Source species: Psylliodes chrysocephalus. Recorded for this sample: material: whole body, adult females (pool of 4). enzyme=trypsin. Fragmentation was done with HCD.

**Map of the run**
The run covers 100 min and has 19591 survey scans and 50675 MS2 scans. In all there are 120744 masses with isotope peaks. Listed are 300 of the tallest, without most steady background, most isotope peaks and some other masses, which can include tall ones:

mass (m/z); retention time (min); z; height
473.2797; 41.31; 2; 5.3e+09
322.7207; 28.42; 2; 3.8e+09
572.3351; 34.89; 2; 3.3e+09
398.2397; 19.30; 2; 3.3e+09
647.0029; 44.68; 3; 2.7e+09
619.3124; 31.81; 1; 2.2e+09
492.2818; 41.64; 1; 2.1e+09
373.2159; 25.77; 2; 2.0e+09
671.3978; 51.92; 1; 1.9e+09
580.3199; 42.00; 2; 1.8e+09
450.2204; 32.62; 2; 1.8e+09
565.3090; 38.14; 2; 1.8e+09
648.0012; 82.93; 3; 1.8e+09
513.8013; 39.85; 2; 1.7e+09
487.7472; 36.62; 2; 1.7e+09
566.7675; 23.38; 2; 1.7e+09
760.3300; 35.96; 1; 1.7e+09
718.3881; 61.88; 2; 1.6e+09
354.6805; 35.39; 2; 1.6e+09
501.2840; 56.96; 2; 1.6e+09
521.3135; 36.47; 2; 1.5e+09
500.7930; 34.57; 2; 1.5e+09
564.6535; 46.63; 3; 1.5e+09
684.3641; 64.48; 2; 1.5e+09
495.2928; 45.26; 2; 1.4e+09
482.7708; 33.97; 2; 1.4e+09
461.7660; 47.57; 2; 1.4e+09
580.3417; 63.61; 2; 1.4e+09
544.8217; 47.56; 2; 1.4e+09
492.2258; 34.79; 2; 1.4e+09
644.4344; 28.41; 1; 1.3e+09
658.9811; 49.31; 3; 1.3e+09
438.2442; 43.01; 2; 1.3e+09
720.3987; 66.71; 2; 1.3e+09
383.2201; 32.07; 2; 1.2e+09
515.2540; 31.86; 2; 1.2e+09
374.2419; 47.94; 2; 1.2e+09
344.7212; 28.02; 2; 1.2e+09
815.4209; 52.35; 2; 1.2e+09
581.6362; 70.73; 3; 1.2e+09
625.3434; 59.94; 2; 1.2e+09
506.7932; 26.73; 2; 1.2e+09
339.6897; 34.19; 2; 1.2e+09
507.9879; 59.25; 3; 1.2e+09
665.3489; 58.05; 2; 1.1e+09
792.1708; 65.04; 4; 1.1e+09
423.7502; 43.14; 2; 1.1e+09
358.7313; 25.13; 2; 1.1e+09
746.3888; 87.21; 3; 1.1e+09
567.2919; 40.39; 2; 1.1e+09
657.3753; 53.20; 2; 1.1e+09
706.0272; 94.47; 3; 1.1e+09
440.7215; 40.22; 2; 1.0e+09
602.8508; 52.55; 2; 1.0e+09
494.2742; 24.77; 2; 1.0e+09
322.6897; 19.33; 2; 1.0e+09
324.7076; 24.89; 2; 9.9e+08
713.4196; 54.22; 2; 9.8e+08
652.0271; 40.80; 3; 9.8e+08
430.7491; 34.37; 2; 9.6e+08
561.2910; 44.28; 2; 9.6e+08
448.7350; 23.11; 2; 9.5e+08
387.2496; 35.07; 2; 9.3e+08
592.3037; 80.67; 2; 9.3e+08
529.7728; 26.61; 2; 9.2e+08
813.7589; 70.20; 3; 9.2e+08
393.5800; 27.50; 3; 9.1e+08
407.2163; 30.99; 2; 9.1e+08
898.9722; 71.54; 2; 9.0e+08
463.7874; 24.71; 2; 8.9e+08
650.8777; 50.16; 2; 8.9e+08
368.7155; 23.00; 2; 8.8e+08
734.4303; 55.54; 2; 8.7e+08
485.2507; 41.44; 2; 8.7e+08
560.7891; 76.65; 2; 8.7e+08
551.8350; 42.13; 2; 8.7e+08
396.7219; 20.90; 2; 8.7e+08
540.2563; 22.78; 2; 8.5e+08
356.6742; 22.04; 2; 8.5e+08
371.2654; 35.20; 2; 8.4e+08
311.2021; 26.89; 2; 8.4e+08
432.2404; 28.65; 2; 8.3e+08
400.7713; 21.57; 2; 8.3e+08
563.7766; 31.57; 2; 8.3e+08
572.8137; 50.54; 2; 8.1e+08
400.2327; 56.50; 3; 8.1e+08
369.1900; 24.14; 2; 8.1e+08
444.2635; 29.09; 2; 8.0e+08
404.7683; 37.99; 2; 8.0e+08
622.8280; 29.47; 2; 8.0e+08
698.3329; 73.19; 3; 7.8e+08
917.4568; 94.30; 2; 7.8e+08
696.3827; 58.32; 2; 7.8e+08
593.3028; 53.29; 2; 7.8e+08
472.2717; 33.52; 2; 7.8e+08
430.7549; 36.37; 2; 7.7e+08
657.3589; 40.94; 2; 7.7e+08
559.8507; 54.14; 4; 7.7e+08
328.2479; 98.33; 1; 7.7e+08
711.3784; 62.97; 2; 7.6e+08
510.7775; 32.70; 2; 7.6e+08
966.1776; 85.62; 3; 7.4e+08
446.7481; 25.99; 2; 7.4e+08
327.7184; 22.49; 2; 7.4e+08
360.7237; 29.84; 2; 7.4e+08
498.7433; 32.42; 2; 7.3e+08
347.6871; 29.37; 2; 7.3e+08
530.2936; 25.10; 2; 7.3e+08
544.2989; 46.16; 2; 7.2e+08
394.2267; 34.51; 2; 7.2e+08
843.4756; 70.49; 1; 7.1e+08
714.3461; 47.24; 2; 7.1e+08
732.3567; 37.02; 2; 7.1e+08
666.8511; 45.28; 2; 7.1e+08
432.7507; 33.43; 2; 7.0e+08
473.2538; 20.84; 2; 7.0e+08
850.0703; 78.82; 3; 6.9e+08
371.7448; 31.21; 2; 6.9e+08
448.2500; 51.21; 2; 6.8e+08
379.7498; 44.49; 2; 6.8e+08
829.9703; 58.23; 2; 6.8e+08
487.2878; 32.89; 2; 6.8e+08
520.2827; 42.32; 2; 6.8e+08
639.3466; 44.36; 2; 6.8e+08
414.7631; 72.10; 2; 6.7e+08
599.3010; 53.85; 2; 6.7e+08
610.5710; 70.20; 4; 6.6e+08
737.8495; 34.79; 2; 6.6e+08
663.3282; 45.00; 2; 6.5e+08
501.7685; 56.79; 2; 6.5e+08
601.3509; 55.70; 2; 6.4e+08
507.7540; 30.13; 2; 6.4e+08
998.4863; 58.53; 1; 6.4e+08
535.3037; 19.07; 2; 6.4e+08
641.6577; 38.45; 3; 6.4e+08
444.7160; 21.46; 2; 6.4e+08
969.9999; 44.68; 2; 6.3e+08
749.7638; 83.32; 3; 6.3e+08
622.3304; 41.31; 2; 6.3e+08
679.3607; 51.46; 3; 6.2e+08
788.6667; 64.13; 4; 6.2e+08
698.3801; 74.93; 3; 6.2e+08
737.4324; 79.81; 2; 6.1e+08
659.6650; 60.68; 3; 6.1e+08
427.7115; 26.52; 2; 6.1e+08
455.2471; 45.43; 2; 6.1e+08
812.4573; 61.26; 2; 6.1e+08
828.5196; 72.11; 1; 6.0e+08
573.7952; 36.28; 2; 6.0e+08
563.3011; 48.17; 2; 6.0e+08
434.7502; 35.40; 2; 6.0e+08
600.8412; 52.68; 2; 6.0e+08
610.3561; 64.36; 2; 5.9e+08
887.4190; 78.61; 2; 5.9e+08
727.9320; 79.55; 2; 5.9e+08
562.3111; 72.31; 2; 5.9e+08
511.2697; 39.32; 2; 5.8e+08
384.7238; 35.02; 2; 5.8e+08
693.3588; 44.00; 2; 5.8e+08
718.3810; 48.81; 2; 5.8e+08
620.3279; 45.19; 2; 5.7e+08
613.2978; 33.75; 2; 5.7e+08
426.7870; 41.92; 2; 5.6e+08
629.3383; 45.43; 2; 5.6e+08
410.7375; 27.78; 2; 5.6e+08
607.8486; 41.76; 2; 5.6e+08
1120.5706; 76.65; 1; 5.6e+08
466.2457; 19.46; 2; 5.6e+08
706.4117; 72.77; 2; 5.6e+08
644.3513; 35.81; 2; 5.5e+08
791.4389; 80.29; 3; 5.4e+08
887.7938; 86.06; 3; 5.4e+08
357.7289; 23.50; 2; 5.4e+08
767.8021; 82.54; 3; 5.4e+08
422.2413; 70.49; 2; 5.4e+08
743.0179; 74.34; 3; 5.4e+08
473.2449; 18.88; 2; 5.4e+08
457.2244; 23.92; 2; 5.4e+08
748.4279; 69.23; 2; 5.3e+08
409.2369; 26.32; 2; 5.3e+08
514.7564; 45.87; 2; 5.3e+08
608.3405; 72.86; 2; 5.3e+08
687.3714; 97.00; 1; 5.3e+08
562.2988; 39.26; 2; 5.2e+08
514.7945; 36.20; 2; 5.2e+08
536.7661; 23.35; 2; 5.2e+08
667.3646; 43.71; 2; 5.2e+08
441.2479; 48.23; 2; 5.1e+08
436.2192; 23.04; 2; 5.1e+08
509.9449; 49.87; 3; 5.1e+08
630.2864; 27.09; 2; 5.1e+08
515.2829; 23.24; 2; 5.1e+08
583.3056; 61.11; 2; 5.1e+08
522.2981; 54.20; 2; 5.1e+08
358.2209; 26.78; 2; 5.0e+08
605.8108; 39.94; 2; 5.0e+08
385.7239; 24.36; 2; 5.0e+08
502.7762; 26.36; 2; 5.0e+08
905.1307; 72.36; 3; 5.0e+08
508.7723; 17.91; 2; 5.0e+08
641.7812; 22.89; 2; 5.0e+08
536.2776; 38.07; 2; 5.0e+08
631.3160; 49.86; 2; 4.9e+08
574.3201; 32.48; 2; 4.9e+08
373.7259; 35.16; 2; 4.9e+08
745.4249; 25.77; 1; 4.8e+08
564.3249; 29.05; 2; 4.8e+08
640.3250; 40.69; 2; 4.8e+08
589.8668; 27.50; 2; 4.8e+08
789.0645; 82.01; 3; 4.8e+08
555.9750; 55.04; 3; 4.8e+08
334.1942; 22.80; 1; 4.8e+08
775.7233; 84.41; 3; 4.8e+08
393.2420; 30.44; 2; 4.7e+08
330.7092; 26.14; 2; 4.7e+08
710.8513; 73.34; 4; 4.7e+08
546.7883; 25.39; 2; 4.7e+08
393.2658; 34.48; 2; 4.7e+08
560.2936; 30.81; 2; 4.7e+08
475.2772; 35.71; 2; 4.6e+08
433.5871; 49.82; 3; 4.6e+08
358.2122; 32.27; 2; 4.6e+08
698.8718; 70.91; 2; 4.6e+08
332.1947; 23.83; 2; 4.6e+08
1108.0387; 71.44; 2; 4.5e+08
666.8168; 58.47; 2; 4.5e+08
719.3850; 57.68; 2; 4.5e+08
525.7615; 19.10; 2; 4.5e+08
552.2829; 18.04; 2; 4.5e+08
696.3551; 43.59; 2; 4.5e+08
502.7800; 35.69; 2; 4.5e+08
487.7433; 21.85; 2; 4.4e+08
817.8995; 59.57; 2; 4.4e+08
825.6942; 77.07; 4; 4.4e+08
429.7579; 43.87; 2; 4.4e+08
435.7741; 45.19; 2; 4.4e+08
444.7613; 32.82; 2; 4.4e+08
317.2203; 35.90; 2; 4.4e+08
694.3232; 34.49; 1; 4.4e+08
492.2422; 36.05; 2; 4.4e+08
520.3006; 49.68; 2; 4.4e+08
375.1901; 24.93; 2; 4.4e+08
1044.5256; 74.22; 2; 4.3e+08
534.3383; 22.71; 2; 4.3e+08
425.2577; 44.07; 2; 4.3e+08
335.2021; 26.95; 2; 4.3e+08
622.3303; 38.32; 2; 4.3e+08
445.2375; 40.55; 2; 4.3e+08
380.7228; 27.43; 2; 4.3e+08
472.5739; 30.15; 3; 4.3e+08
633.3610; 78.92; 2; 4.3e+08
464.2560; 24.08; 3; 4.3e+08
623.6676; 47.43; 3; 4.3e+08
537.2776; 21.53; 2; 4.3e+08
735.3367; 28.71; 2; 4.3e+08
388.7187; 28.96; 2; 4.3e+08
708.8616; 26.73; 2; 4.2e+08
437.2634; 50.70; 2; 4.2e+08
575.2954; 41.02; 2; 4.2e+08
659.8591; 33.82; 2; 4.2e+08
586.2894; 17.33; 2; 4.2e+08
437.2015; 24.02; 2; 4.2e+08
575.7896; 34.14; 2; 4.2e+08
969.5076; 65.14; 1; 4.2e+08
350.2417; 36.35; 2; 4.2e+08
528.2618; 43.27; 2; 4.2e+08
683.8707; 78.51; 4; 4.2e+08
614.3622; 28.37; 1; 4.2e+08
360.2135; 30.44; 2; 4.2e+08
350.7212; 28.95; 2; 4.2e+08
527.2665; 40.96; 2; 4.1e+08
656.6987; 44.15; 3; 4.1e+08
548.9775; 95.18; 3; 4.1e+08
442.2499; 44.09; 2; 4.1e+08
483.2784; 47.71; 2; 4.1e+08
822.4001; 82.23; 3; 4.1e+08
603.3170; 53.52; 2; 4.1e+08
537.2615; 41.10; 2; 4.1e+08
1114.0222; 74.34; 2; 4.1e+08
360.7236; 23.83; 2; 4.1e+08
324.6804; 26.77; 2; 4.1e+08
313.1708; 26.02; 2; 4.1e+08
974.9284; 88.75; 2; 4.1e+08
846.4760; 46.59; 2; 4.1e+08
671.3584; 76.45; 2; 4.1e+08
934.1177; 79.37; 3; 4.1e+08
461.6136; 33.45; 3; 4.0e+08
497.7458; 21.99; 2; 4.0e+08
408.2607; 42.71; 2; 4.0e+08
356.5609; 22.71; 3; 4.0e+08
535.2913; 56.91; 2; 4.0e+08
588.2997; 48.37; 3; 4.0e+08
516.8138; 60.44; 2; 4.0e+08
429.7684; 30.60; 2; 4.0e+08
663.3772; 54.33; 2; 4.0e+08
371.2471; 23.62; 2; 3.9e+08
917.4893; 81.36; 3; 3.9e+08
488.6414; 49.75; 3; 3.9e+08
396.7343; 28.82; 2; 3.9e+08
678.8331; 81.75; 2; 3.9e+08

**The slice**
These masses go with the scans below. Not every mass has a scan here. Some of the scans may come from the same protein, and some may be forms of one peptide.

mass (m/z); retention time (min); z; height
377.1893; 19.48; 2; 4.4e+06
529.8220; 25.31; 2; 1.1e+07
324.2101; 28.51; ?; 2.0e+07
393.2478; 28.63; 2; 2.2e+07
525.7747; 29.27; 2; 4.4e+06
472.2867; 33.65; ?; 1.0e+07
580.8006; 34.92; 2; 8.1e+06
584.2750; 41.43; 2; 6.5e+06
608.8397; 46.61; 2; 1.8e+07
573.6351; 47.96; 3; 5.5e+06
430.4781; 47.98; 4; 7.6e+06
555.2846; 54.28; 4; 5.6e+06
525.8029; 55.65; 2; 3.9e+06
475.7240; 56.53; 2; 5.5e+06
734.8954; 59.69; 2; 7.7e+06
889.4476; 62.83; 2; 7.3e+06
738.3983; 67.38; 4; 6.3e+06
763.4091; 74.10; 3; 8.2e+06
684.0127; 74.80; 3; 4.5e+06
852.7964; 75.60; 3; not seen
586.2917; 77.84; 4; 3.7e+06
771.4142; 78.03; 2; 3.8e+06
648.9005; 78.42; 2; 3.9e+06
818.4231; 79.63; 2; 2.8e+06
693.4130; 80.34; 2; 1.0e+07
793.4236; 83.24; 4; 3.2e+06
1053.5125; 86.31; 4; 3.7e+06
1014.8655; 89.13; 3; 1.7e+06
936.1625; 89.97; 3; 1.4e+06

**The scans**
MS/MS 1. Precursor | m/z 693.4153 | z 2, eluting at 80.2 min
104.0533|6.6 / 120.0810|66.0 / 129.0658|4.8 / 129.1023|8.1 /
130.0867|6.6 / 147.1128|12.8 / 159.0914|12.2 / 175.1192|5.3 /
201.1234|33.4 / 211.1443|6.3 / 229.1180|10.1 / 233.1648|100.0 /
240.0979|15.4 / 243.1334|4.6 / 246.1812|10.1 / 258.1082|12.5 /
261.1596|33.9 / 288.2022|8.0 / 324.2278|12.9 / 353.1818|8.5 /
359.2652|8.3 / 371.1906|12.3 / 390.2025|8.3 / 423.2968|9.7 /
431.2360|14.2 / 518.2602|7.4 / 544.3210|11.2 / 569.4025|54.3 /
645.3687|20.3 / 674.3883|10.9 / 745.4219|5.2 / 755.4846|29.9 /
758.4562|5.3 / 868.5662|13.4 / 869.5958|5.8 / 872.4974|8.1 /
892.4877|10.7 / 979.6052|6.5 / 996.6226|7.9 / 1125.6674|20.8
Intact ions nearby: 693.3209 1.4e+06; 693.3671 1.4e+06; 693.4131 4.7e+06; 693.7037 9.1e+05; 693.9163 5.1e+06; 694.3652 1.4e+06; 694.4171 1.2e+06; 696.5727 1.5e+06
Annotated peaks:
ion	m/z
y1 +K	147.11
y2 +V	246.18
y3 +L	359.27
y5 +PL	569.40
y6 +W	755.48
y7 +L	868.57
y8 +Q	996.62
y9 +E	1125.67
b2 +FI	261.16
b3 +E	390.20
b4 +Q	518.26
y1-H2O	129.10
y1-NH3	130.09
y8-NH3	979.61
a2	233.16
internal PL	211.14
internal EQ-H2O	240.10
internal IE	243.13
internal EQ	258.11
internal PLL	324.23
internal IEQ-H2O	353.18
internal IEQ	371.19
internal PLLV	423.30
F immonium	120.08
W immonium	159.09
Rank 1: FIEQLWPLLVK [99%]
Protein: Proteasome activator complex subunit 4 (PSYICH_LOCUS8718, A0A9P0D161)

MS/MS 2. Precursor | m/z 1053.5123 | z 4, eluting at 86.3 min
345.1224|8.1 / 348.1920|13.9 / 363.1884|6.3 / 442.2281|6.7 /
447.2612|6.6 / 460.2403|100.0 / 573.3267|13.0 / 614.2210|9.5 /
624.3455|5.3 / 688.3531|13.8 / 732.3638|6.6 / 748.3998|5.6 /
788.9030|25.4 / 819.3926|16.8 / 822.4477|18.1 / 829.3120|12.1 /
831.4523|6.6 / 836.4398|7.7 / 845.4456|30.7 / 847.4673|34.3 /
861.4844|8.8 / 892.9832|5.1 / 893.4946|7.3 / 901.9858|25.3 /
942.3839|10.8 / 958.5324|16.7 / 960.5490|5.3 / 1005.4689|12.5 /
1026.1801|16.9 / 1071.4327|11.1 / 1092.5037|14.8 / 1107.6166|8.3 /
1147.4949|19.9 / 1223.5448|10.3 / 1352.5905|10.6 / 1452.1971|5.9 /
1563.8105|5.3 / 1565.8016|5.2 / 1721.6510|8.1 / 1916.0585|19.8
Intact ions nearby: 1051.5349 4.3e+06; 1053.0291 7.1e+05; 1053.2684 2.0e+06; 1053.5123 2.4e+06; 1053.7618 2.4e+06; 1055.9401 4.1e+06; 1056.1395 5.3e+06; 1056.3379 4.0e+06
Annotated peaks:
ion	m/z
y3 +SEK	363.19
y4 +P	460.24
y5 +I	573.33
y6 +D	688.35
y7 +M	819.39
y8 +W	1005.47
y9 +S	1092.50
y10 +M	1223.54
y11 +E	1352.59
y21 2+	1147.49
b8	822.45
b12 2+	624.35
b15 2+ +VDD	788.90
b16 2+ +L	845.45
b17 2+ +L	901.99
b18 +I	1916.06
b18 2+	958.53
y4-H2O	442.23
b16-H2O 2+	836.44
b17-H2O 2+	892.98
internal PC[Carbamidomethyl]S	345.12
internal PC[Carbamidomethyl]SPGD	614.22
Rank 1: IRGPSPVDPNTIVDDLLIPC[Carbamidomethyl]SPGDSGAIEMSWMDIPSEK at M+2 [90%]
Protein: vesicle-fusing ATPase (PSYICH_LOCUS7546, A0A9P0CSH2)

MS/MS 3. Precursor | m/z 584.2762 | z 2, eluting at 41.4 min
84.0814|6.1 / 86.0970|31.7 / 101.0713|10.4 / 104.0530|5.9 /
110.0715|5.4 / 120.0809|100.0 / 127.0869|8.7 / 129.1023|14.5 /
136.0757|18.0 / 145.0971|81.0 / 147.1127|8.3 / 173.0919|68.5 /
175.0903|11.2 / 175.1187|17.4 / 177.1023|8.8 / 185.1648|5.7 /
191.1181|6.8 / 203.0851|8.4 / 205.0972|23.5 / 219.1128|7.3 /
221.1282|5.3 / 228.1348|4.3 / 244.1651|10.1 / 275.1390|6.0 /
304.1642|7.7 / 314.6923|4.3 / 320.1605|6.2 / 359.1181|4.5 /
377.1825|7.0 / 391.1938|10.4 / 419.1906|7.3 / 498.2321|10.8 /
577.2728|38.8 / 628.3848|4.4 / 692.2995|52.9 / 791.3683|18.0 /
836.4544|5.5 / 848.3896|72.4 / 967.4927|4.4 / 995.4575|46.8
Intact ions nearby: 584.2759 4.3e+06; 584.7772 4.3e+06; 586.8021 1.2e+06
Annotated peaks:
ion	m/z
y1 +R	175.12
y2 +E	304.16
y3 +S	391.19
y4 +W	577.27
y5 +D	692.30
y6 +V	791.37
y7 +G	848.39
y8 +F	995.46
y8 2+	498.23
b2 +TA	173.09
b3 +F	320.16
b4 +G	377.18
a2	145.10
internal FG-CO	177.10
internal AF-CO	191.12
internal FG	205.10
internal AF	219.11
internal FGVD	419.19
F immonium	120.08
Rank 1: TAFGVDWSER [99%]
Protein: Uncharacterized protein (PSYICH_LOCUS5004, A0A9P0CNE0)

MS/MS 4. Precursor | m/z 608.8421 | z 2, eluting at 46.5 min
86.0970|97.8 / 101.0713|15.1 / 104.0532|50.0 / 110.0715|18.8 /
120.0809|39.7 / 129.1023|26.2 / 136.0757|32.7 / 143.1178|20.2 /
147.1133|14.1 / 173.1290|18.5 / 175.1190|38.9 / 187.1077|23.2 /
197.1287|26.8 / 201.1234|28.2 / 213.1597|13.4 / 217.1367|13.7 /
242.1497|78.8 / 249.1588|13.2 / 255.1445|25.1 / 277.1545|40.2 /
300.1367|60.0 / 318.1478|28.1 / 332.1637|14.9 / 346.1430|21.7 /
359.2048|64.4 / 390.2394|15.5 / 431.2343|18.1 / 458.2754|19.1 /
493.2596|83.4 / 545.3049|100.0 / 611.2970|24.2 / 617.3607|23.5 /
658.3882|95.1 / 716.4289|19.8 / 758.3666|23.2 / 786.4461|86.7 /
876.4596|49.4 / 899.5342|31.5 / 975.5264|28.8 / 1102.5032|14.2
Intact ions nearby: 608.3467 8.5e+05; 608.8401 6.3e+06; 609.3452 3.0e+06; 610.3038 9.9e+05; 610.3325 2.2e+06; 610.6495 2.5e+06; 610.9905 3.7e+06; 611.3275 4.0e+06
Annotated peaks:
ion	m/z
y1 +R	175.12
y3 +PS	359.20
y4 +V	458.28
y5 +S	545.30
y6 +I	658.39
y7 +Q	786.45
y8 +L	899.53
b2 +VS	187.11
b3 +M	318.15
b4 +L	431.23
b3-H2O	300.14
internal IS-CO	173.13
internal VP	197.13
internal IS	201.12
internal LQ	242.15
internal SML	332.16
L/I immonium	86.10
Q immonium	101.07
M immonium	104.05
Rank 1: VSMLQISVPSR [99%]
Protein: Uncharacterized protein (PSYICH_LOCUS5004, A0A9P0CNE0)

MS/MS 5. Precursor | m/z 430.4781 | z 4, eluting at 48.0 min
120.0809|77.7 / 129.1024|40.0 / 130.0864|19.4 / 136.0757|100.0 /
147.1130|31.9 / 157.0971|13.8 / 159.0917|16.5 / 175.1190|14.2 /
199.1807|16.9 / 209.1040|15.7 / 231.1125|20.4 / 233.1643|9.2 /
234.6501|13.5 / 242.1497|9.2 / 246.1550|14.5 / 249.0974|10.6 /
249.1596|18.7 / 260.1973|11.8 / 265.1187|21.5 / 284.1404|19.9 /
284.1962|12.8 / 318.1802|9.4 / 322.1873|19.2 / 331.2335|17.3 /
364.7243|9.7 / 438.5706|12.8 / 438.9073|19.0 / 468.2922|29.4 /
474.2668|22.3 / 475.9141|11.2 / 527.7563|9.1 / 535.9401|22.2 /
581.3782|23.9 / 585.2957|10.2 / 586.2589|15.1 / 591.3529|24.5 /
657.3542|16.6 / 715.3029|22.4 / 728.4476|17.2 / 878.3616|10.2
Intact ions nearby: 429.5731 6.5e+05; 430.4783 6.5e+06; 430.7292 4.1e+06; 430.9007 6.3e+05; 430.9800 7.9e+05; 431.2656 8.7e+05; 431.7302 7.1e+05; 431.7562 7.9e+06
Annotated peaks:
ion	m/z
y1 +K	147.11
y2 +I	260.20
y3 +A	331.23
y4 +H	468.29
y4 2+	234.65
y5 +L	581.38
y6 +F	728.45
y6 2+	364.72
y11 2+	657.35
y11 3+	438.57
y13 3+ +YE	535.94
y1-H2O	129.10
y1-NH3	130.09
a2	249.16
internal GV	157.10
internal HA	209.10
internal LHA	322.19
F immonium	120.08
Y immonium	136.08
y11 3+ isotope	438.91
Rank 1: LYEHGVEYFLHAIK [99%]
Protein: vesicle-fusing ATPase (PSYICH_LOCUS7546, A0A9P0CSH2)

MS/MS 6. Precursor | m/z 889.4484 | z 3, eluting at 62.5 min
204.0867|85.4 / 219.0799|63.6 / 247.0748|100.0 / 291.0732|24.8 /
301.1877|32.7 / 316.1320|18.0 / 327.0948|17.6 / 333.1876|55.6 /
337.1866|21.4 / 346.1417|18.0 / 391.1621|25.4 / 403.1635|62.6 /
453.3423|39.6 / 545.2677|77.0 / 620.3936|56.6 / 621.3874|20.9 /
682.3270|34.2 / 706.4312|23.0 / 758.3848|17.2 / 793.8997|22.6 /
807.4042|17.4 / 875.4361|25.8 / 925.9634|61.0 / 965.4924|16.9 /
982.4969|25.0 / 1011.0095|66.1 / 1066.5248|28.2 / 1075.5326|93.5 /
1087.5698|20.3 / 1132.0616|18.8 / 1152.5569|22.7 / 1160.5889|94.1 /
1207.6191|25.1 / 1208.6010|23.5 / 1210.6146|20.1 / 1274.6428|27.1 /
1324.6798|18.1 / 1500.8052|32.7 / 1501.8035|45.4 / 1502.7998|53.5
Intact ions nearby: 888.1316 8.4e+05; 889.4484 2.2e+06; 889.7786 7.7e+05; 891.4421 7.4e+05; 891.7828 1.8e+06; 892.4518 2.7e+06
Annotated peaks:
ion	m/z
y3 +GTR	333.19
y5 +PD	545.27
y6 +H	682.33
y14 2+	758.38
y15 2+ +A	793.90
y16 2+ +Y	875.44
y17 2+ +T	925.96
y18 2+ +I	982.50
y19 2+ +G	1011.01
y20 2+ +E	1075.53
y21 2+ +I	1132.06
y22 2+ +G	1160.59
b2 +DM	247.07
b3 +V	346.14
b4 +G	403.16
y20-H2O 2+	1066.52
a2	219.08
Rank 1: DMVGIEGITYAGNHGLEILHPDGTR at M+1 [90%]
Protein: Uncharacterized protein (PSYICH_LOCUS5004, A0A9P0CNE0)

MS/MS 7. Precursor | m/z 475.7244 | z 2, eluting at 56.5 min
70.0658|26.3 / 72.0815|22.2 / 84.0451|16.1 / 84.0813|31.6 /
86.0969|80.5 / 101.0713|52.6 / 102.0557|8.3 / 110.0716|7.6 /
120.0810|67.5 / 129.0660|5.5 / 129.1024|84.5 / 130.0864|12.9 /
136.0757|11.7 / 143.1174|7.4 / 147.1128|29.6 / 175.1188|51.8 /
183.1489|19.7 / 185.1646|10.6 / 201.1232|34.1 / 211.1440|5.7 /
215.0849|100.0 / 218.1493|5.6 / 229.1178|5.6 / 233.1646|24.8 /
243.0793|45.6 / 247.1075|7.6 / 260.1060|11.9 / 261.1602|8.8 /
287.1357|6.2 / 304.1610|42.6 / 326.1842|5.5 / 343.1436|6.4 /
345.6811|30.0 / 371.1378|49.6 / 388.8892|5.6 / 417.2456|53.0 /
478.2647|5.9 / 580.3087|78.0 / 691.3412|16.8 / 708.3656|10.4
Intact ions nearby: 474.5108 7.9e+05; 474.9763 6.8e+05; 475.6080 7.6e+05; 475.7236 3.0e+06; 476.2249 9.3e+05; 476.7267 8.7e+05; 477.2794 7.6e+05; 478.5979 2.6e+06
Annotated peaks:
ion	m/z
y1 +R	175.12
y2 +E	304.16
y3 +L	417.25
y4 +Y	580.31
y5 +Q	708.37
b2 +C[Pyro-carbamidomethyl]V	243.08
b3 +Q	371.14
y2-NH3	287.14
y5-NH3	691.34
y5-H2O 2+	345.68
a2	215.08
a3	343.14
V immonium	72.08
E-H2O immonium	84.05
L/I immonium	86.10
Q immonium	101.07
E immonium	102.06
Y immonium	136.08
Rank 1: C[Pyro-carbamidomethyl]VQYLER [75%]
Protein: vesicle-fusing ATPase (PSYICH_LOCUS7546, A0A9P0CSH2), if the peptide is right

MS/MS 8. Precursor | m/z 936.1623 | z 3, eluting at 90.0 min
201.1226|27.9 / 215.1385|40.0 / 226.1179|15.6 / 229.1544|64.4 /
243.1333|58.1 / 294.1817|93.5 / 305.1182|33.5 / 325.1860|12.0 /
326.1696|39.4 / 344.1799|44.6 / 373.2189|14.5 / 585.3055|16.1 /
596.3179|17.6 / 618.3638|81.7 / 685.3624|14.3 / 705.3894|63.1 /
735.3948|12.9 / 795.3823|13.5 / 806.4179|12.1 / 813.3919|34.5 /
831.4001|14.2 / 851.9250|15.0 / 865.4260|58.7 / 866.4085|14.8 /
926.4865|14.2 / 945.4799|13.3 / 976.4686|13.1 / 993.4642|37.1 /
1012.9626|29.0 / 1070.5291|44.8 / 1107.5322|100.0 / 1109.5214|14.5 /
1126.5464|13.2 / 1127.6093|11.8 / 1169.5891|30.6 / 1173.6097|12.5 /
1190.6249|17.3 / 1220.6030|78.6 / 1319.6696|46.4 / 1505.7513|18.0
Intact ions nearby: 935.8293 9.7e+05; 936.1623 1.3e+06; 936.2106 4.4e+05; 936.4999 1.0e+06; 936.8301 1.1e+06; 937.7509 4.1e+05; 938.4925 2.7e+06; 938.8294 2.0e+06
Annotated peaks:
ion	m/z
y2 +FK	294.18
y5 +PNI	618.36
y6 +S	705.39
y7 +C[Carbamidomethyl]	865.43
y8 +Q	993.46
y9 +N	1107.53
y10 +L	1220.60
y11 +V	1319.67
y13 +SV	1505.75
b2 +IE	243.13
b3 +T	344.18
b8	831.40
y8-NH3	976.47
b3-H2O	326.17
b8-H2O	813.39
b9-H2O	926.49
b11-H2O	1070.53
b12-H2O	1169.59
a2	215.14
internal IS	201.12
internal PNI	325.19
Rank 1: IETISESALGSVISVVLNQC[Carbamidomethyl]SPNIFK at M+1 [90%]
Protein: Proteasome activator complex subunit 4 (PSYICH_LOCUS8718, A0A9P0D161)

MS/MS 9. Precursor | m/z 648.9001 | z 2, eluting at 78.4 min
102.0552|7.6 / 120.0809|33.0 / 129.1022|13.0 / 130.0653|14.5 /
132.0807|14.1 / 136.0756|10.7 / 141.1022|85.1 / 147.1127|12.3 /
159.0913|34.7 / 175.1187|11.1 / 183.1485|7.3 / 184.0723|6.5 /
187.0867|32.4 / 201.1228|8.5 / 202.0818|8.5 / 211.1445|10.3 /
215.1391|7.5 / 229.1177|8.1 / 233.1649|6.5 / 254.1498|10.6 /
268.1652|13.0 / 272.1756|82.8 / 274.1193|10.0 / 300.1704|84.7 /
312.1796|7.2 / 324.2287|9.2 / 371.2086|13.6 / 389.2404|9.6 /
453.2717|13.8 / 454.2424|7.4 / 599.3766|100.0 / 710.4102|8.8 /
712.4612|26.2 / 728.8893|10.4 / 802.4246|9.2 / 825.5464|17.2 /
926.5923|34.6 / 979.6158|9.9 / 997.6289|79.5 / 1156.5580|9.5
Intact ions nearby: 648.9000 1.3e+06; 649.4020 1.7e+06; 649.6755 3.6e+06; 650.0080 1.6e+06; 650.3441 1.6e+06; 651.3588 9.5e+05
Annotated peaks:
ion	m/z
y1 +K	147.11
y3 +LE	389.24
y5 +PL	599.38
y6 +I	712.46
y7 +L	825.55
y8 +T	926.59
y9 +A	997.63
b2 +LW	300.17
b3 +A	371.21
y1-H2O	129.10
y9-H2O	979.62
b4-H2O	454.24
a2	272.18
internal IP-CO	183.15
internal IP	211.14
internal TL	215.14
internal LIP	324.23
internal PLLE	453.27
E immonium	102.06
W immonium	159.09
Rank 1: LWATLIPLLEK [99%]
Protein: Proteasome activator complex subunit 4 (PSYICH_LOCUS8718, A0A9P0D161)

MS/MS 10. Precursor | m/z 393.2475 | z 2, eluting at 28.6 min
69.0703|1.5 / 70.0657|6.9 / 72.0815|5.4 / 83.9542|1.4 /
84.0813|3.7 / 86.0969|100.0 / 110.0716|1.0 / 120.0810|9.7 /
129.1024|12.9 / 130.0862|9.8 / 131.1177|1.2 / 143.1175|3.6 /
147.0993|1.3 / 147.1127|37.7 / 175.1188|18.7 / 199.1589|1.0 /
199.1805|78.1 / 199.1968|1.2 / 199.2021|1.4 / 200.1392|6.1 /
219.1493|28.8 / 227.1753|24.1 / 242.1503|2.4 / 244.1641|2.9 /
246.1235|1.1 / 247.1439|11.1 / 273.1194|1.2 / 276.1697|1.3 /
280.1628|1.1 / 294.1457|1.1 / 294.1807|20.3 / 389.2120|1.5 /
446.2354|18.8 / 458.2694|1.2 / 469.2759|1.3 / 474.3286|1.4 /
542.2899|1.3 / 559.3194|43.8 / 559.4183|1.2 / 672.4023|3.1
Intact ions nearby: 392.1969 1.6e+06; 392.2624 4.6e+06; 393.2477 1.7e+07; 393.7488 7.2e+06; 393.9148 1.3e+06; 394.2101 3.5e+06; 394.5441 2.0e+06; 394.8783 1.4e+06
Annotated peaks:
ion	m/z
y1 +R	175.12
y3 +VD	389.21
y4 +G	446.24
y5 +L	559.32
y5 2+	280.16
y6 +I	672.40
b2 +II	227.18
y2-NH3	273.12
y5-NH3	542.29
a2	199.18
V immonium	72.08
L/I immonium	86.10
Rank 1: IILGVDR [98%]
Protein: Uncharacterized protein (PSYICH_LOCUS5004, A0A9P0CNE0)

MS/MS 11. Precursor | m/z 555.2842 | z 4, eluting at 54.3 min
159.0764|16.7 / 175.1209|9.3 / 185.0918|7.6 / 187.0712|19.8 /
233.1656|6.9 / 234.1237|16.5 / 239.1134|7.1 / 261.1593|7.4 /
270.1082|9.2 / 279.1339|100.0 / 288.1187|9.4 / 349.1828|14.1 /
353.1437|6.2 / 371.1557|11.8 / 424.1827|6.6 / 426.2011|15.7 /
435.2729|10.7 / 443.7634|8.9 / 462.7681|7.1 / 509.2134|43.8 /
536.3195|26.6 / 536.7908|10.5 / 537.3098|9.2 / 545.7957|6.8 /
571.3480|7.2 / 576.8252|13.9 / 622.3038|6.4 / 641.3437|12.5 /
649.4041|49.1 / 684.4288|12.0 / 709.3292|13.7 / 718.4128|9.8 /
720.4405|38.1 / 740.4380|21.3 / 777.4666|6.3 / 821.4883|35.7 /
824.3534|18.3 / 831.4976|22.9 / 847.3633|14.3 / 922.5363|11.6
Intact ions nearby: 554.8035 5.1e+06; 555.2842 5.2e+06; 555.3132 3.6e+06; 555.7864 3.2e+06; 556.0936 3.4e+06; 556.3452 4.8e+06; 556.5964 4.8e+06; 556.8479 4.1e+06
Annotated peaks:
ion	m/z
y1 +R	175.12
y3 +SS	349.18
y4 +C[Carbamidomethyl]	509.21
y5 +L	622.30
y6 +S	709.33
y7 +D	824.35
b2 +TH	239.11
b7	777.47
b8 2+ +F	462.77
b10 2+ +ID	576.83
b11 2+ +E	641.34
Rank 1: THKPSIIFIDEIDSLC[Carbamidomethyl]SSR [99%]
Protein: vesicle-fusing ATPase (PSYICH_LOCUS7546, A0A9P0CSH2)

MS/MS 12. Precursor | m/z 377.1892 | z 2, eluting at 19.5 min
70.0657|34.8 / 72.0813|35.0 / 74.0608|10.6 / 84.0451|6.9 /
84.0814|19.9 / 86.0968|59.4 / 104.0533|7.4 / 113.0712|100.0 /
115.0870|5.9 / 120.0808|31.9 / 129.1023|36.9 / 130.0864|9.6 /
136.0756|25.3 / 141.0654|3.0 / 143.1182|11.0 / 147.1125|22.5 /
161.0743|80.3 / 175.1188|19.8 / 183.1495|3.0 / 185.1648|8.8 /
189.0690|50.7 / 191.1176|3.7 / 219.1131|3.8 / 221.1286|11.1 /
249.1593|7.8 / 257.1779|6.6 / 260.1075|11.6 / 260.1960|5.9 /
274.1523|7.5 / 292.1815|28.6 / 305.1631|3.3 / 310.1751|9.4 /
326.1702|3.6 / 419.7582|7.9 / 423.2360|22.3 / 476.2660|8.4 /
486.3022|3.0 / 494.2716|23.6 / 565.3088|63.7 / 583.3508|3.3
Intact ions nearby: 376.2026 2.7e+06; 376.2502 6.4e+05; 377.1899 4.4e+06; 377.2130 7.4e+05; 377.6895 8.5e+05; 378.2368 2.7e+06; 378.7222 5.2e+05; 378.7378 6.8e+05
Annotated peaks:
ion	m/z
y1 +R	175.12
y3 +TF	423.24
y4 +A	494.27
y5 +A	565.31
b2 +GM	189.07
b3 +A	260.11
y2-NH3	305.16
y4-H2O	476.27
y5-H2O 2+	274.15
a2	161.07
T immonium	74.06
M immonium	104.05
F immonium	120.08
Rank 1: GMAATFR [95%]
Protein: Uncharacterized protein (PSYICH_LOCUS5004, A0A9P0CNE0)

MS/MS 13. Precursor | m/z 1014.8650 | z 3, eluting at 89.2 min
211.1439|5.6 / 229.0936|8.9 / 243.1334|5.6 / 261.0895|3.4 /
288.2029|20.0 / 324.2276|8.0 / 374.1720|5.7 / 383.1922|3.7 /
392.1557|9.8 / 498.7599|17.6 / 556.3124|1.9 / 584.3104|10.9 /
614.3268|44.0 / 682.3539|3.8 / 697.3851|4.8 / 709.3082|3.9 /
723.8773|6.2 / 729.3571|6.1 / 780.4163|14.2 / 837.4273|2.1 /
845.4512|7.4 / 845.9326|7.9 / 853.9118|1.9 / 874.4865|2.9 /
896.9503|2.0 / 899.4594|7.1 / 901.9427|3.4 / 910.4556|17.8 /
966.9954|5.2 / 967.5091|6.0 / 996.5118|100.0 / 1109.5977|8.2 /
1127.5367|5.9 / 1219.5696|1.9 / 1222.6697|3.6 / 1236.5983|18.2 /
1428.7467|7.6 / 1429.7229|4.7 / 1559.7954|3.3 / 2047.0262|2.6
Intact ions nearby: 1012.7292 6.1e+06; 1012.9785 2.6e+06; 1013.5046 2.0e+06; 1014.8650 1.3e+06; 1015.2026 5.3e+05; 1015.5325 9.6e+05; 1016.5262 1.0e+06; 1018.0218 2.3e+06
Annotated peaks:
ion	m/z
y2 +IR	288.20
y5 +PND	614.33
y6 +D	729.36
y8 +GI	899.46
y9 +P	996.51
y9 2+	498.76
y10 +L	1109.60
y11 +L	1222.67
b2 +NN	229.09
b3 +Y	392.16
b11	1236.60
b13 2+ +PL	723.88
b14 2+ +L	780.42
b15 2+ +M	845.93
b16 2+ +E	910.46
b17 2+ +L	967.00
b11-NH3	1219.57
b13-NH3	1429.72
b15-NH3 2+	837.43
b16-NH3 2+	901.94
internal IP	211.14
internal EL	243.13
internal ME	261.09
internal IIP	324.23
internal LME	374.17
internal PGID	383.19
internal PLLME	584.31
Rank 1: NNYPEGPTHIIPLLMELLPGIDPNDIR at M+1 [99%]
Protein: Proteasome activator complex subunit 4 (PSYICH_LOCUS8718, A0A9P0D161)

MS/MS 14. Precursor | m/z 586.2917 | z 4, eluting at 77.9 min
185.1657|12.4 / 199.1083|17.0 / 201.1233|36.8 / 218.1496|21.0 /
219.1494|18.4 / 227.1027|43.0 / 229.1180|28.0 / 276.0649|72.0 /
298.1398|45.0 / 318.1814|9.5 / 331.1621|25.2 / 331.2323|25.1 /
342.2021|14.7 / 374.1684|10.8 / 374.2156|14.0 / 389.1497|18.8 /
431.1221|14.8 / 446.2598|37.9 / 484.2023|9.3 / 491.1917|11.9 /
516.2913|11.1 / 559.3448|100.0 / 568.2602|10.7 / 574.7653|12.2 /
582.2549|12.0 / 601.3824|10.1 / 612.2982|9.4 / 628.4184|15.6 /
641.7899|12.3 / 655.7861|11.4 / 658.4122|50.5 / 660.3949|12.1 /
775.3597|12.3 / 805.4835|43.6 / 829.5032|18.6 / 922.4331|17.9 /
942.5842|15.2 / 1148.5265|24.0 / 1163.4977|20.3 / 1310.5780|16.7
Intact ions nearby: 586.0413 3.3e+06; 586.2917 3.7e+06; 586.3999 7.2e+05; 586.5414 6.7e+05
Annotated peaks: none
Rank 1: unidentified

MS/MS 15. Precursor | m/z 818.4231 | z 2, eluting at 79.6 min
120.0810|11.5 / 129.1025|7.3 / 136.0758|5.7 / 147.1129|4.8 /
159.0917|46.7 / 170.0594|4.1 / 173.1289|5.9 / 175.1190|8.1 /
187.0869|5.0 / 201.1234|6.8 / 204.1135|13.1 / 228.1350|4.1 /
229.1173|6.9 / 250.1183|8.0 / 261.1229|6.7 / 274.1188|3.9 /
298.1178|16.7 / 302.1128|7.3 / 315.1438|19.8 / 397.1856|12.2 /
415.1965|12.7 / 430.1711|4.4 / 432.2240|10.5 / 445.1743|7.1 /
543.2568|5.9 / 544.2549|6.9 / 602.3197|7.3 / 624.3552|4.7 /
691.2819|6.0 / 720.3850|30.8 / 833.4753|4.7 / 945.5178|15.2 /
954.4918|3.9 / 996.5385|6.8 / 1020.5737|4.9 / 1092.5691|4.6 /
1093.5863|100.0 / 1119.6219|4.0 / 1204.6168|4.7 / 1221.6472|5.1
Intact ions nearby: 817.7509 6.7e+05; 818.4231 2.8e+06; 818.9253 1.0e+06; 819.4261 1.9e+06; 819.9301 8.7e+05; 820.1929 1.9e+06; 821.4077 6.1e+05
Annotated peaks:
ion	m/z
y1 +R	175.12
y6	720.39
y7 +I	833.48
y8 +Y	996.54
y9 +P	1093.59
y10 +Q	1221.65
b2 +ID	229.12
b3 +W	415.20
b4 +Q	543.26
y10-NH3	1204.62
b3-H2O	397.19
a2	201.12
internal PY	261.12
internal DW-CO	274.12
internal DW	302.11
internal WQ	315.14
internal DWQ	430.17
F immonium	120.08
Y immonium	136.08
W immonium	159.09
Rank 1: IDWQPYIPAMFVR [98%]
Protein: Proteasome activator complex subunit 4 (PSYICH_LOCUS8718, A0A9P0D161)

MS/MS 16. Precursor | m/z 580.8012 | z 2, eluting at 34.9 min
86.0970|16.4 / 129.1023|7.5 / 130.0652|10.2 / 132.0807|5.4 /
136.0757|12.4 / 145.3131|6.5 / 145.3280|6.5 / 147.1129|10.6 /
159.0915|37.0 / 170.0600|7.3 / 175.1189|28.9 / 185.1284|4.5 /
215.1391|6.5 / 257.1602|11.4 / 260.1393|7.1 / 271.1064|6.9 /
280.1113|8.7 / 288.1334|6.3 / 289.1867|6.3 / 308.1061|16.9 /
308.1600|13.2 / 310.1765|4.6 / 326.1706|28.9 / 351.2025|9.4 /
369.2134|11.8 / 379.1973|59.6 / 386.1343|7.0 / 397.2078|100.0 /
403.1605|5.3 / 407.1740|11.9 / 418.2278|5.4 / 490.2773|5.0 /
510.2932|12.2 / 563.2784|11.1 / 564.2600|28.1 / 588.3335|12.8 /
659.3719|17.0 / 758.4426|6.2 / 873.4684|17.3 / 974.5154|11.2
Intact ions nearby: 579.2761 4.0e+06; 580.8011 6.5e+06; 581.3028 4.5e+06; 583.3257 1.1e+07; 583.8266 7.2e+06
Annotated peaks:
ion	m/z
y1 +K	147.11
y3 +AA	289.19
y4 +E	418.23
y6 +GL	588.33
y7 +A	659.37
y8 +V	758.44
y9 +D	873.47
y10 +T	974.52
b2 +WT	288.13
b3 +D	403.16
y1-H2O	129.10
a2	260.14
L/I immonium	86.10
W immonium	159.09
Rank 1: WTDVAGLEAAK [99%]
Protein: vesicle-fusing ATPase (PSYICH_LOCUS7546, A0A9P0CSH2)

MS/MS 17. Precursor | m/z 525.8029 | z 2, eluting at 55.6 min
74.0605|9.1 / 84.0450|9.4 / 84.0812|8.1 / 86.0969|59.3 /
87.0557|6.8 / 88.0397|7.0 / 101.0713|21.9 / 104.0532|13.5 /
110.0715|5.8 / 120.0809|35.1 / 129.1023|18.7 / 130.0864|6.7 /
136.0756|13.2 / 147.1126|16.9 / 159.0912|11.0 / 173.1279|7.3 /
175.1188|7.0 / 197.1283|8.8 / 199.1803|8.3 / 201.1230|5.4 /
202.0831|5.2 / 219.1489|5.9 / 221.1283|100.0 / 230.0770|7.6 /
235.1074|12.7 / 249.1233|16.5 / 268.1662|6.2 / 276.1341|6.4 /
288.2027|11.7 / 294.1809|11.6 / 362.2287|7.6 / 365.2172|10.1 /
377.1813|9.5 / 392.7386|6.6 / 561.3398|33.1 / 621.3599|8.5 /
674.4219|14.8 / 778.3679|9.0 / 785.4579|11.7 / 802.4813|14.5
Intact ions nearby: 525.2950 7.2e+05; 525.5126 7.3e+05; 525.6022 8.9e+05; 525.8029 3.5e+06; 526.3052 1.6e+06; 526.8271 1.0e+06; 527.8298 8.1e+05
Annotated peaks:
ion	m/z
y1 +K	147.11
y2 +F	294.18
y3 +A	365.22
y5 +PV	561.34
y6 +L	674.42
y7 +Q	802.48
b2 +TF	249.12
b3 +Q	377.18
y1-H2O	129.10
y1-NH3	130.09
y7-NH3	785.46
a1	74.06
a2	221.13
internal PV	197.13
internal PVA	268.17
internal FQ	276.13
Q-NH3 immonium	84.05
K-NH3 immonium	84.08
L/I immonium	86.10
Q immonium	101.07
F immonium	120.08
Rank 1: TFQLPVAFK [99%]
Protein: Proteasome activator complex subunit 4 (PSYICH_LOCUS8718, A0A9P0D161)

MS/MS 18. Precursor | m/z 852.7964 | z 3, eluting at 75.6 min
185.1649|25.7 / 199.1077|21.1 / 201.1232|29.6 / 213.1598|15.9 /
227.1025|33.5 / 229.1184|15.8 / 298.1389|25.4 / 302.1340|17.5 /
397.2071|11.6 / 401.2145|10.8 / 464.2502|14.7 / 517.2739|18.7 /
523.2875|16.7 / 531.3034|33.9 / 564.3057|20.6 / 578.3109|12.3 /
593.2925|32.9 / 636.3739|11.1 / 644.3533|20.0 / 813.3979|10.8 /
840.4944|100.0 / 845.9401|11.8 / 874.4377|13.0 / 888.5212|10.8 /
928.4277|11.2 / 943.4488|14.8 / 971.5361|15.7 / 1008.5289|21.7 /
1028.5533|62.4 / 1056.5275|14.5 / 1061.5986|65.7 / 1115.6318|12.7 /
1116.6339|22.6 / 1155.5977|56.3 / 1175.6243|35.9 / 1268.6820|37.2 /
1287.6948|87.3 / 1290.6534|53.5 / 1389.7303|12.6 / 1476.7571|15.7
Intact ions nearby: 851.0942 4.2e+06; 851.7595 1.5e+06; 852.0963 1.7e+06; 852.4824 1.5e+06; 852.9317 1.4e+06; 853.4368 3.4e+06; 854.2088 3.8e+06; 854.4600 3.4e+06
Annotated peaks:
ion	m/z
y4	523.29
y5 +L	636.37
y9	1061.60
y9 2+	531.30
y11 +PE	1287.69
y11 2+	644.35
b2 +VL	213.16
b9	1008.53
b10 +F	1155.60
b11 +I	1268.68
b13-H2O	1476.76
a2	185.16
Rank 1: VLSGLLHC[Carbamidomethyl]QFIPEPSQLLTQFK at M+1 [90%]
Protein: Proteasome activator complex subunit 4 (PSYICH_LOCUS8718, A0A9P0D161)

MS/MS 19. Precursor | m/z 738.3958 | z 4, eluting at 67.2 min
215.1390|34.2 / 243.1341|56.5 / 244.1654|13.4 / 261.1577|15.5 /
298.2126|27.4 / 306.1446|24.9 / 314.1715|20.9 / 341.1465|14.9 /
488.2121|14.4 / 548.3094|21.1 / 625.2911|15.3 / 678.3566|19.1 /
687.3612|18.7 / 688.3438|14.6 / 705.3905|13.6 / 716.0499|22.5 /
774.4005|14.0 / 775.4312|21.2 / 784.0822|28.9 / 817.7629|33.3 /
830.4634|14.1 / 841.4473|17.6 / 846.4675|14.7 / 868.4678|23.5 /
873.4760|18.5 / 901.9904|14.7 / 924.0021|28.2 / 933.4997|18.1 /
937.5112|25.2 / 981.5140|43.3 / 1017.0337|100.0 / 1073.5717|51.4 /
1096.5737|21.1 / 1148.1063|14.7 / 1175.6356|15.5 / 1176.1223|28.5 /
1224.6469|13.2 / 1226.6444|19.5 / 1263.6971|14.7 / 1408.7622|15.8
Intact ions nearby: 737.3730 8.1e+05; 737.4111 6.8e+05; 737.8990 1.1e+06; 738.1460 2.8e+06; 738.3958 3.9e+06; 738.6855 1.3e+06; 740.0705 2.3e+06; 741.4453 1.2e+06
Annotated peaks:
ion	m/z
y2 +NK	261.16
y7	868.47
y9 2+ +AR	548.31
y10 +E	1224.65
y12 +AI	1408.76
y15 2+ +SHL	873.48
y16 2+ +T	924.00
y17 2+ +D	981.51
y18 2+ +A	1017.03
y18 3+	678.36
y19 2+ +I	1073.57
y19 3+	716.05
y21 3+ +GF	784.08
y22 3+ +T	817.76
y23 3+ +A	841.45
b3 +ALI	298.21
internal IE-CO	215.14
internal IE	243.13
internal TGF	306.14
internal IEA	314.17
Rank 1: ALIEATGFIADTSHLAIEARPPVQWNK at M+2 [99%]
Protein: Uncharacterized protein (PSYICH_LOCUS5004, A0A9P0CNE0)

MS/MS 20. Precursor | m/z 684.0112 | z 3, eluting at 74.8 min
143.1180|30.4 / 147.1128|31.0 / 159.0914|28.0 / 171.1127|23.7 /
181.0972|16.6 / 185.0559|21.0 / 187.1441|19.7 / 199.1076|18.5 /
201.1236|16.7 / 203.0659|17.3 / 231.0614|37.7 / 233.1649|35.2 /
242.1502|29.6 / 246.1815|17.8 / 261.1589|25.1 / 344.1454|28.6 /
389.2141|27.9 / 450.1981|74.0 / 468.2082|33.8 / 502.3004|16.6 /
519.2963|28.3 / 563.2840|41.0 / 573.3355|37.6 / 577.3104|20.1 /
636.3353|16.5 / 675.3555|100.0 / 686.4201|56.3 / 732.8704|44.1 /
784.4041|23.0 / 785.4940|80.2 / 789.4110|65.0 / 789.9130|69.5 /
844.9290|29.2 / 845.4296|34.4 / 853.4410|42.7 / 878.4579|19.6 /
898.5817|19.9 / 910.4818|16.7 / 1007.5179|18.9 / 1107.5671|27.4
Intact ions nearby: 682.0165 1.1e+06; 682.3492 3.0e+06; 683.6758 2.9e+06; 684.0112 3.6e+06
Annotated peaks:
ion	m/z
y1 +K	147.11
y2 +V	246.18
y4 +LC[Carbamidomethyl]	519.30
y8	1007.52
y10 2+ +WR	675.36
y11 2+ +D	732.87
y12 2+ +L	789.41
y13 2+ +Q	853.44
b2 +DD	231.06
b3 +L	344.15
y13-NH3 2+	844.93
a2	203.07
W immonium	159.09
y12 2+ isotope	789.91
y13-NH3 2+ isotope	845.43
Rank 1: DDLQLDWRPLYDLC[Carbamidomethyl]VK at M+1 [99%]
Protein: Proteasome activator complex subunit 4 (PSYICH_LOCUS8718, A0A9P0D161)

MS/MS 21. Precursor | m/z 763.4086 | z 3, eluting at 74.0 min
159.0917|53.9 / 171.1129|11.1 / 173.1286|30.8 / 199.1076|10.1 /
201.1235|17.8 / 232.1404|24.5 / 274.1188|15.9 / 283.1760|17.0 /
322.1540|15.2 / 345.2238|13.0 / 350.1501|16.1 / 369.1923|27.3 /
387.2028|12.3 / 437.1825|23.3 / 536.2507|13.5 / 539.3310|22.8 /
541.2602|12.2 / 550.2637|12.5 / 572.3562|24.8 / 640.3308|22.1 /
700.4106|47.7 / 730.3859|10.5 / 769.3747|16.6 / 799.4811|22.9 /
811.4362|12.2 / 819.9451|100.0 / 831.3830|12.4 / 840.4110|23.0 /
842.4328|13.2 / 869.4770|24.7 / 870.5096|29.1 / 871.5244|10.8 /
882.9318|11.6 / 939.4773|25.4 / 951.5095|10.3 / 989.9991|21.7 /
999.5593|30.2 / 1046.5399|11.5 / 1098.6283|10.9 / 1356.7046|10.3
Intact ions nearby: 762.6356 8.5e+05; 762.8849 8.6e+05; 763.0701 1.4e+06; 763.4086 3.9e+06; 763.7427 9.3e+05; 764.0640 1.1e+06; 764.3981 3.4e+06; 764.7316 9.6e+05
Annotated peaks:
ion	m/z
y2 +GR	232.14
y3 +L	345.22
y5 +NL	572.36
y6 +Q	700.41
y7 +V	799.48
y8 +A	870.51
y9 +E	999.56
y10 +V	1098.63
y12 +EE	1356.70
y15 2+ +PGK	819.95
y16 2+ +V	869.48
b2 +IS	201.12
b3 +W	387.20
b4 +Y	550.26
y15-NH3 2+	811.44
b3-H2O	369.19
a2	173.13
internal AV	171.11
internal SW	274.12
internal PGK	283.18
internal WY-CO	322.15
internal WY	350.15
internal SWY	437.18
internal SWYV	536.25
internal PGKEE	541.26
internal PGKEEV	640.33
W immonium	159.09
Rank 1: ISWYVPGKEEVEAVQNLLGR at M+1 [99%]
Protein: Proteasome activator complex subunit 4 (PSYICH_LOCUS8718, A0A9P0D161)

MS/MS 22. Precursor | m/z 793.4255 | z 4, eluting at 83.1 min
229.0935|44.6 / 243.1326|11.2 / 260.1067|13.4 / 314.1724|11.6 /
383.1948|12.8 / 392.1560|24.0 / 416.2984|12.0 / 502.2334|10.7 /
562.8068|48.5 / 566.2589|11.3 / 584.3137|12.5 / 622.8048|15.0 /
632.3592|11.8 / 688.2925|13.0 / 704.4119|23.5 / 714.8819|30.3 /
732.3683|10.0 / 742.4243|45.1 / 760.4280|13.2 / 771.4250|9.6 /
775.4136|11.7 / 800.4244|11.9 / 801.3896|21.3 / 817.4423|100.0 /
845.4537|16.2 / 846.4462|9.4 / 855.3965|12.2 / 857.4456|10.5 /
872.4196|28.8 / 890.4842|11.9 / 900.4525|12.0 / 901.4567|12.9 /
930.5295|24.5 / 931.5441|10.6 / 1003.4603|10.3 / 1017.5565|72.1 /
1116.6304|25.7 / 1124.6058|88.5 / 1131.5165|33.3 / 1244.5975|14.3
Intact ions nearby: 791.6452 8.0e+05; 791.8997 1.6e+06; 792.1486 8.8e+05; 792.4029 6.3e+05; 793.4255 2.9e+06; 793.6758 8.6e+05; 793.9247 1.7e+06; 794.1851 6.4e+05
Annotated peaks:
ion	m/z
y3 +IRK	416.30
y6 +PND	742.42
y7 +D	857.45
y10 +PGI	1124.61
y10 2+	562.81
b2 +NN	229.09
b3 +Y	392.16
b16-H2O 2+	901.46
internal PGID	383.19
internal PLLME	584.31
Rank 1: NNYPEGPTHIIPLLMELLPGIDPNDIRK at M+1 [60%]
Protein: Proteasome activator complex subunit 4 (PSYICH_LOCUS8718, A0A9P0D161), if the peptide is right

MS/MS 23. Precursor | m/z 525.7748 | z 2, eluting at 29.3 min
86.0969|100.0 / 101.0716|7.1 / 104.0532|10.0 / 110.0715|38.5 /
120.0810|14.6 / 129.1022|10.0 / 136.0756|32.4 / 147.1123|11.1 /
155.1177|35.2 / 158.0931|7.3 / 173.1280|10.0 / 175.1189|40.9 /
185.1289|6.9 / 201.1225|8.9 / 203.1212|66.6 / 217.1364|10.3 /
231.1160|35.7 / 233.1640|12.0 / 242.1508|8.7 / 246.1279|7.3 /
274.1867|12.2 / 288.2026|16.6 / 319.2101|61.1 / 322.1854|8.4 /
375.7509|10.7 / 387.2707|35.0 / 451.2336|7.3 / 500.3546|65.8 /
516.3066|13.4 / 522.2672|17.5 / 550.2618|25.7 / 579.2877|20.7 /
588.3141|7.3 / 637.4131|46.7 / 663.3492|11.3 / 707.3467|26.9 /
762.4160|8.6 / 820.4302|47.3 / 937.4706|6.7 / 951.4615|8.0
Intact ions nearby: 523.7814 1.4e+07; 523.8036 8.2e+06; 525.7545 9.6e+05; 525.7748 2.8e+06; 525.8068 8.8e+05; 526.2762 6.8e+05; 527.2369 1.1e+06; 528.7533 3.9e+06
Annotated peaks:
ion	m/z
y1 +R	175.12
y2 +F	322.19
y3 +E	451.23
y4 +Q	579.29
y5 +Q	707.35
y6 +L	820.43
y7 +M	951.46
b2 +VM	231.12
y1-NH3	158.09
a2	203.12
internal LQ	242.15
L/I immonium	86.10
Q immonium	101.07
M immonium	104.05
F immonium	120.08
Rank 1: VMLQQEFR [99%]
Protein: Proteasome activator complex subunit 4 (PSYICH_LOCUS8718, A0A9P0D161)

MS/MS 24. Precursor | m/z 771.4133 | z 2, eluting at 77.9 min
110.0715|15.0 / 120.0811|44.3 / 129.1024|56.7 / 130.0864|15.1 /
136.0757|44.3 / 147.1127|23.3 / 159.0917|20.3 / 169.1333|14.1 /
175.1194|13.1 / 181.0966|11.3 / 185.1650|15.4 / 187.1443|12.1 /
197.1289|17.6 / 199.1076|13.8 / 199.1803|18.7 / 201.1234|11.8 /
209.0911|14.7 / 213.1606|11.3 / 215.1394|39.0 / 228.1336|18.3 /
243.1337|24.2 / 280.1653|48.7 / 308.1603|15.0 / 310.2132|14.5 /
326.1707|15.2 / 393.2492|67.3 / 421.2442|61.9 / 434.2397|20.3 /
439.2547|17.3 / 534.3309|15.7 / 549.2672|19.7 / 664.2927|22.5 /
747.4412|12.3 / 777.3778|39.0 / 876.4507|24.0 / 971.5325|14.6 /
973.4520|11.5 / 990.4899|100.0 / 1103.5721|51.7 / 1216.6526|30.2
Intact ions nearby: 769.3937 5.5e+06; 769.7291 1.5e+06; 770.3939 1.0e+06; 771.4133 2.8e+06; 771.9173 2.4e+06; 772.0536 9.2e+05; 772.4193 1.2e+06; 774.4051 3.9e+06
Annotated peaks:
ion	m/z
y1 +K	147.11
y3 +WT	434.24
y4 +D	549.27
y5 +D	664.29
y6 +I	777.38
y7 +V	876.45
y8 +N	990.49
y9 +I	1103.57
y10 +L	1216.65
b3 +EPV	326.17
b4 +L	439.25
y1-H2O	129.10
y1-NH3	130.09
b2-H2O	209.09
b3-H2O	308.16
b4-H2O	421.24
b5-H2O	534.33
b7-H2O	747.44
a2	199.11
internal PV-CO	169.13
internal VL-CO	185.17
internal PV	197.13
internal VL	213.16
internal IN	228.13
internal PVL	310.21
W immonium	159.09
Rank 1: EPVLINVIDDWTK [99%]
Protein: Methyltransferase-like 26 (PSYICH_LOCUS11138, A0A9P0D209)

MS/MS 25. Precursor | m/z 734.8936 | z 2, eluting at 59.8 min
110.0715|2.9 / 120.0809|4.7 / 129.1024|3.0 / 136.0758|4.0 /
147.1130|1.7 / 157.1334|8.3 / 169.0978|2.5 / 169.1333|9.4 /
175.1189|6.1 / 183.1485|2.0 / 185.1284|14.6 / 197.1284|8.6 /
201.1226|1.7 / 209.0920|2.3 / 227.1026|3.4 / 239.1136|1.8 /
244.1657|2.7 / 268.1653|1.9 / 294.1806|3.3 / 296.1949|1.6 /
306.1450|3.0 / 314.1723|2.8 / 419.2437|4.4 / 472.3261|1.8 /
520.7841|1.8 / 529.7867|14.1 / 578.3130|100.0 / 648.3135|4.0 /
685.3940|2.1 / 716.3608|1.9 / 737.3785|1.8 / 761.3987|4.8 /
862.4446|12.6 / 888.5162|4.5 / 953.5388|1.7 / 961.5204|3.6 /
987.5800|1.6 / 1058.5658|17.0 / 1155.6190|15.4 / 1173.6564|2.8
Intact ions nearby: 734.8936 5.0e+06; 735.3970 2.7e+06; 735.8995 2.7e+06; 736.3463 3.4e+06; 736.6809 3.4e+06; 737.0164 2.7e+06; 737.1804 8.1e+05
Annotated peaks:
ion	m/z
y1 +R	175.12
y3 +ML	419.24
y5 +ND	648.31
y6 +L	761.40
y7 +T	862.44
y8 +V	961.52
y9 +P	1058.57
y9 2+	529.79
y10 +P	1155.62
y10 2+	578.31
b2 +LA	185.13
b3 +E	314.17
y9-H2O 2+	520.78
a2	157.13
internal PV-CO	169.13
internal PV	197.13
internal VT	201.12
internal EP-H2O	209.09
internal EP	227.10
internal PPV	294.18
Rank 1: LAEPPVTLNDMLR [99%]
Protein: vesicle-fusing ATPase (PSYICH_LOCUS7546, A0A9P0CSH2)

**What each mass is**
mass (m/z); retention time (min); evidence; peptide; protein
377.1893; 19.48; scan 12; GMAATFR; Uncharacterized protein (A0A9P0CNE0)
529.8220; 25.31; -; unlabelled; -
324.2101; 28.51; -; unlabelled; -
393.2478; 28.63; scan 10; IILGVDR; Uncharacterized protein (A0A9P0CNE0)
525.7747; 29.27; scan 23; VMLQQEFR; Proteasome activator complex subunit 4 (A0A9P0D161)
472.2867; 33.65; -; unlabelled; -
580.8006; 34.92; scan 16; WTDVAGLEAAK; vesicle-fusing ATPase (A0A9P0CSH2)
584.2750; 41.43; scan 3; TAFGVDWSER; Uncharacterized protein (A0A9P0CNE0)
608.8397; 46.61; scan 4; VSMLQISVPSR; Uncharacterized protein (A0A9P0CNE0)
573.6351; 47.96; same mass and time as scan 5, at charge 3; LYEHGVEYFLHAIK; vesicle-fusing ATPase (A0A9P0CSH2)
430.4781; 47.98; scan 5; LYEHGVEYFLHAIK; vesicle-fusing ATPase (A0A9P0CSH2)
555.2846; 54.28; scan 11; THKPSIIFIDEIDSLC[Carbamidomethyl]SSR; vesicle-fusing ATPase (A0A9P0CSH2)
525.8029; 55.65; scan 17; TFQLPVAFK; Proteasome activator complex subunit 4 (A0A9P0D161)
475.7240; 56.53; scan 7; C[Pyro-carbamidomethyl]VQYLER (uncertain); vesicle-fusing ATPase (A0A9P0CSH2), if the peptide is right
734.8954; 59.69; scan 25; LAEPPVTLNDMLR; vesicle-fusing ATPase (A0A9P0CSH2)
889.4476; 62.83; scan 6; DMVGIEGITYAGNHGLEILHPDGTR at M+1; Uncharacterized protein (A0A9P0CNE0)
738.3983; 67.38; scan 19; ALIEATGFIADTSHLAIEARPPVQWNK at M+2; Uncharacterized protein (A0A9P0CNE0)
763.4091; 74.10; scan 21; ISWYVPGKEEVEAVQNLLGR at M+1; Proteasome activator complex subunit 4 (A0A9P0D161)
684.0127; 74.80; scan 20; DDLQLDWRPLYDLC[Carbamidomethyl]VK at M+1; Proteasome activator complex subunit 4 (A0A9P0D161)
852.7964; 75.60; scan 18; VLSGLLHC[Carbamidomethyl]QFIPEPSQLLTQFK at M+1; Proteasome activator complex subunit 4 (A0A9P0D161)
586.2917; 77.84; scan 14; unlabelled; -
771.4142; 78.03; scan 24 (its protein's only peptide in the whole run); EPVLINVIDDWTK; Methyltransferase-like 26 (A0A9P0D209) (rests on one peptide)
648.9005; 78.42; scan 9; LWATLIPLLEK; Proteasome activator complex subunit 4 (A0A9P0D161)
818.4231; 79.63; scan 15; IDWQPYIPAMFVR; Proteasome activator complex subunit 4 (A0A9P0D161)
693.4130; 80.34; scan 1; FIEQLWPLLVK; Proteasome activator complex subunit 4 (A0A9P0D161)
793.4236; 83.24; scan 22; NNYPEGPTHIIPLLMELLPGIDPNDIRK at M+1 (uncertain); Proteasome activator complex subunit 4 (A0A9P0D161), if the peptide is right
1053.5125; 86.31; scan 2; IRGPSPVDPNTIVDDLLIPC[Carbamidomethyl]SPGDSGAIEMSWMDIPSEK at M+2; vesicle-fusing ATPase (A0A9P0CSH2)
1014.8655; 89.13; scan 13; NNYPEGPTHIIPLLMELLPGIDPNDIR at M+1; Proteasome activator complex subunit 4 (A0A9P0D161)
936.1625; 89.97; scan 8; IETISESALGSVISVVLNQC[Carbamidomethyl]SPNIFK at M+1; Proteasome activator complex subunit 4 (A0A9P0D161)

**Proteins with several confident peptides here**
- Scans 1, 8, 9, 13, 15, 17, 18, 20, 21 and 23: 10 peptides of Proteasome activator complex subunit 4 (PSYICH_LOCUS8718, A0A9P0D161). These scans cover residues 124-139, 259-271, 275-283, 460-486, 568-593, 757-776, 934-941, 1035-1045, 1382-1392 and 1686-1707 of its 1812 residues. Scan 22 may belong here too.
- Scans 2, 5, 11, 16 and 25: 5 peptides of vesicle-fusing ATPase (PSYICH_LOCUS7546, A0A9P0CSH2). These scans cover residues 32-45, 125-135, 217-235 and 357-408 of its 436 residues. Scan 7 may belong here too.
- Scans 3, 4, 6, 10, 12 and 19: 6 peptides of Uncharacterized protein (PSYICH_LOCUS5004, A0A9P0CNE0). These scans cover residues 358-364, 392-402, 645-669, 728-754, 764-773 and 794-800 of its 871 residues.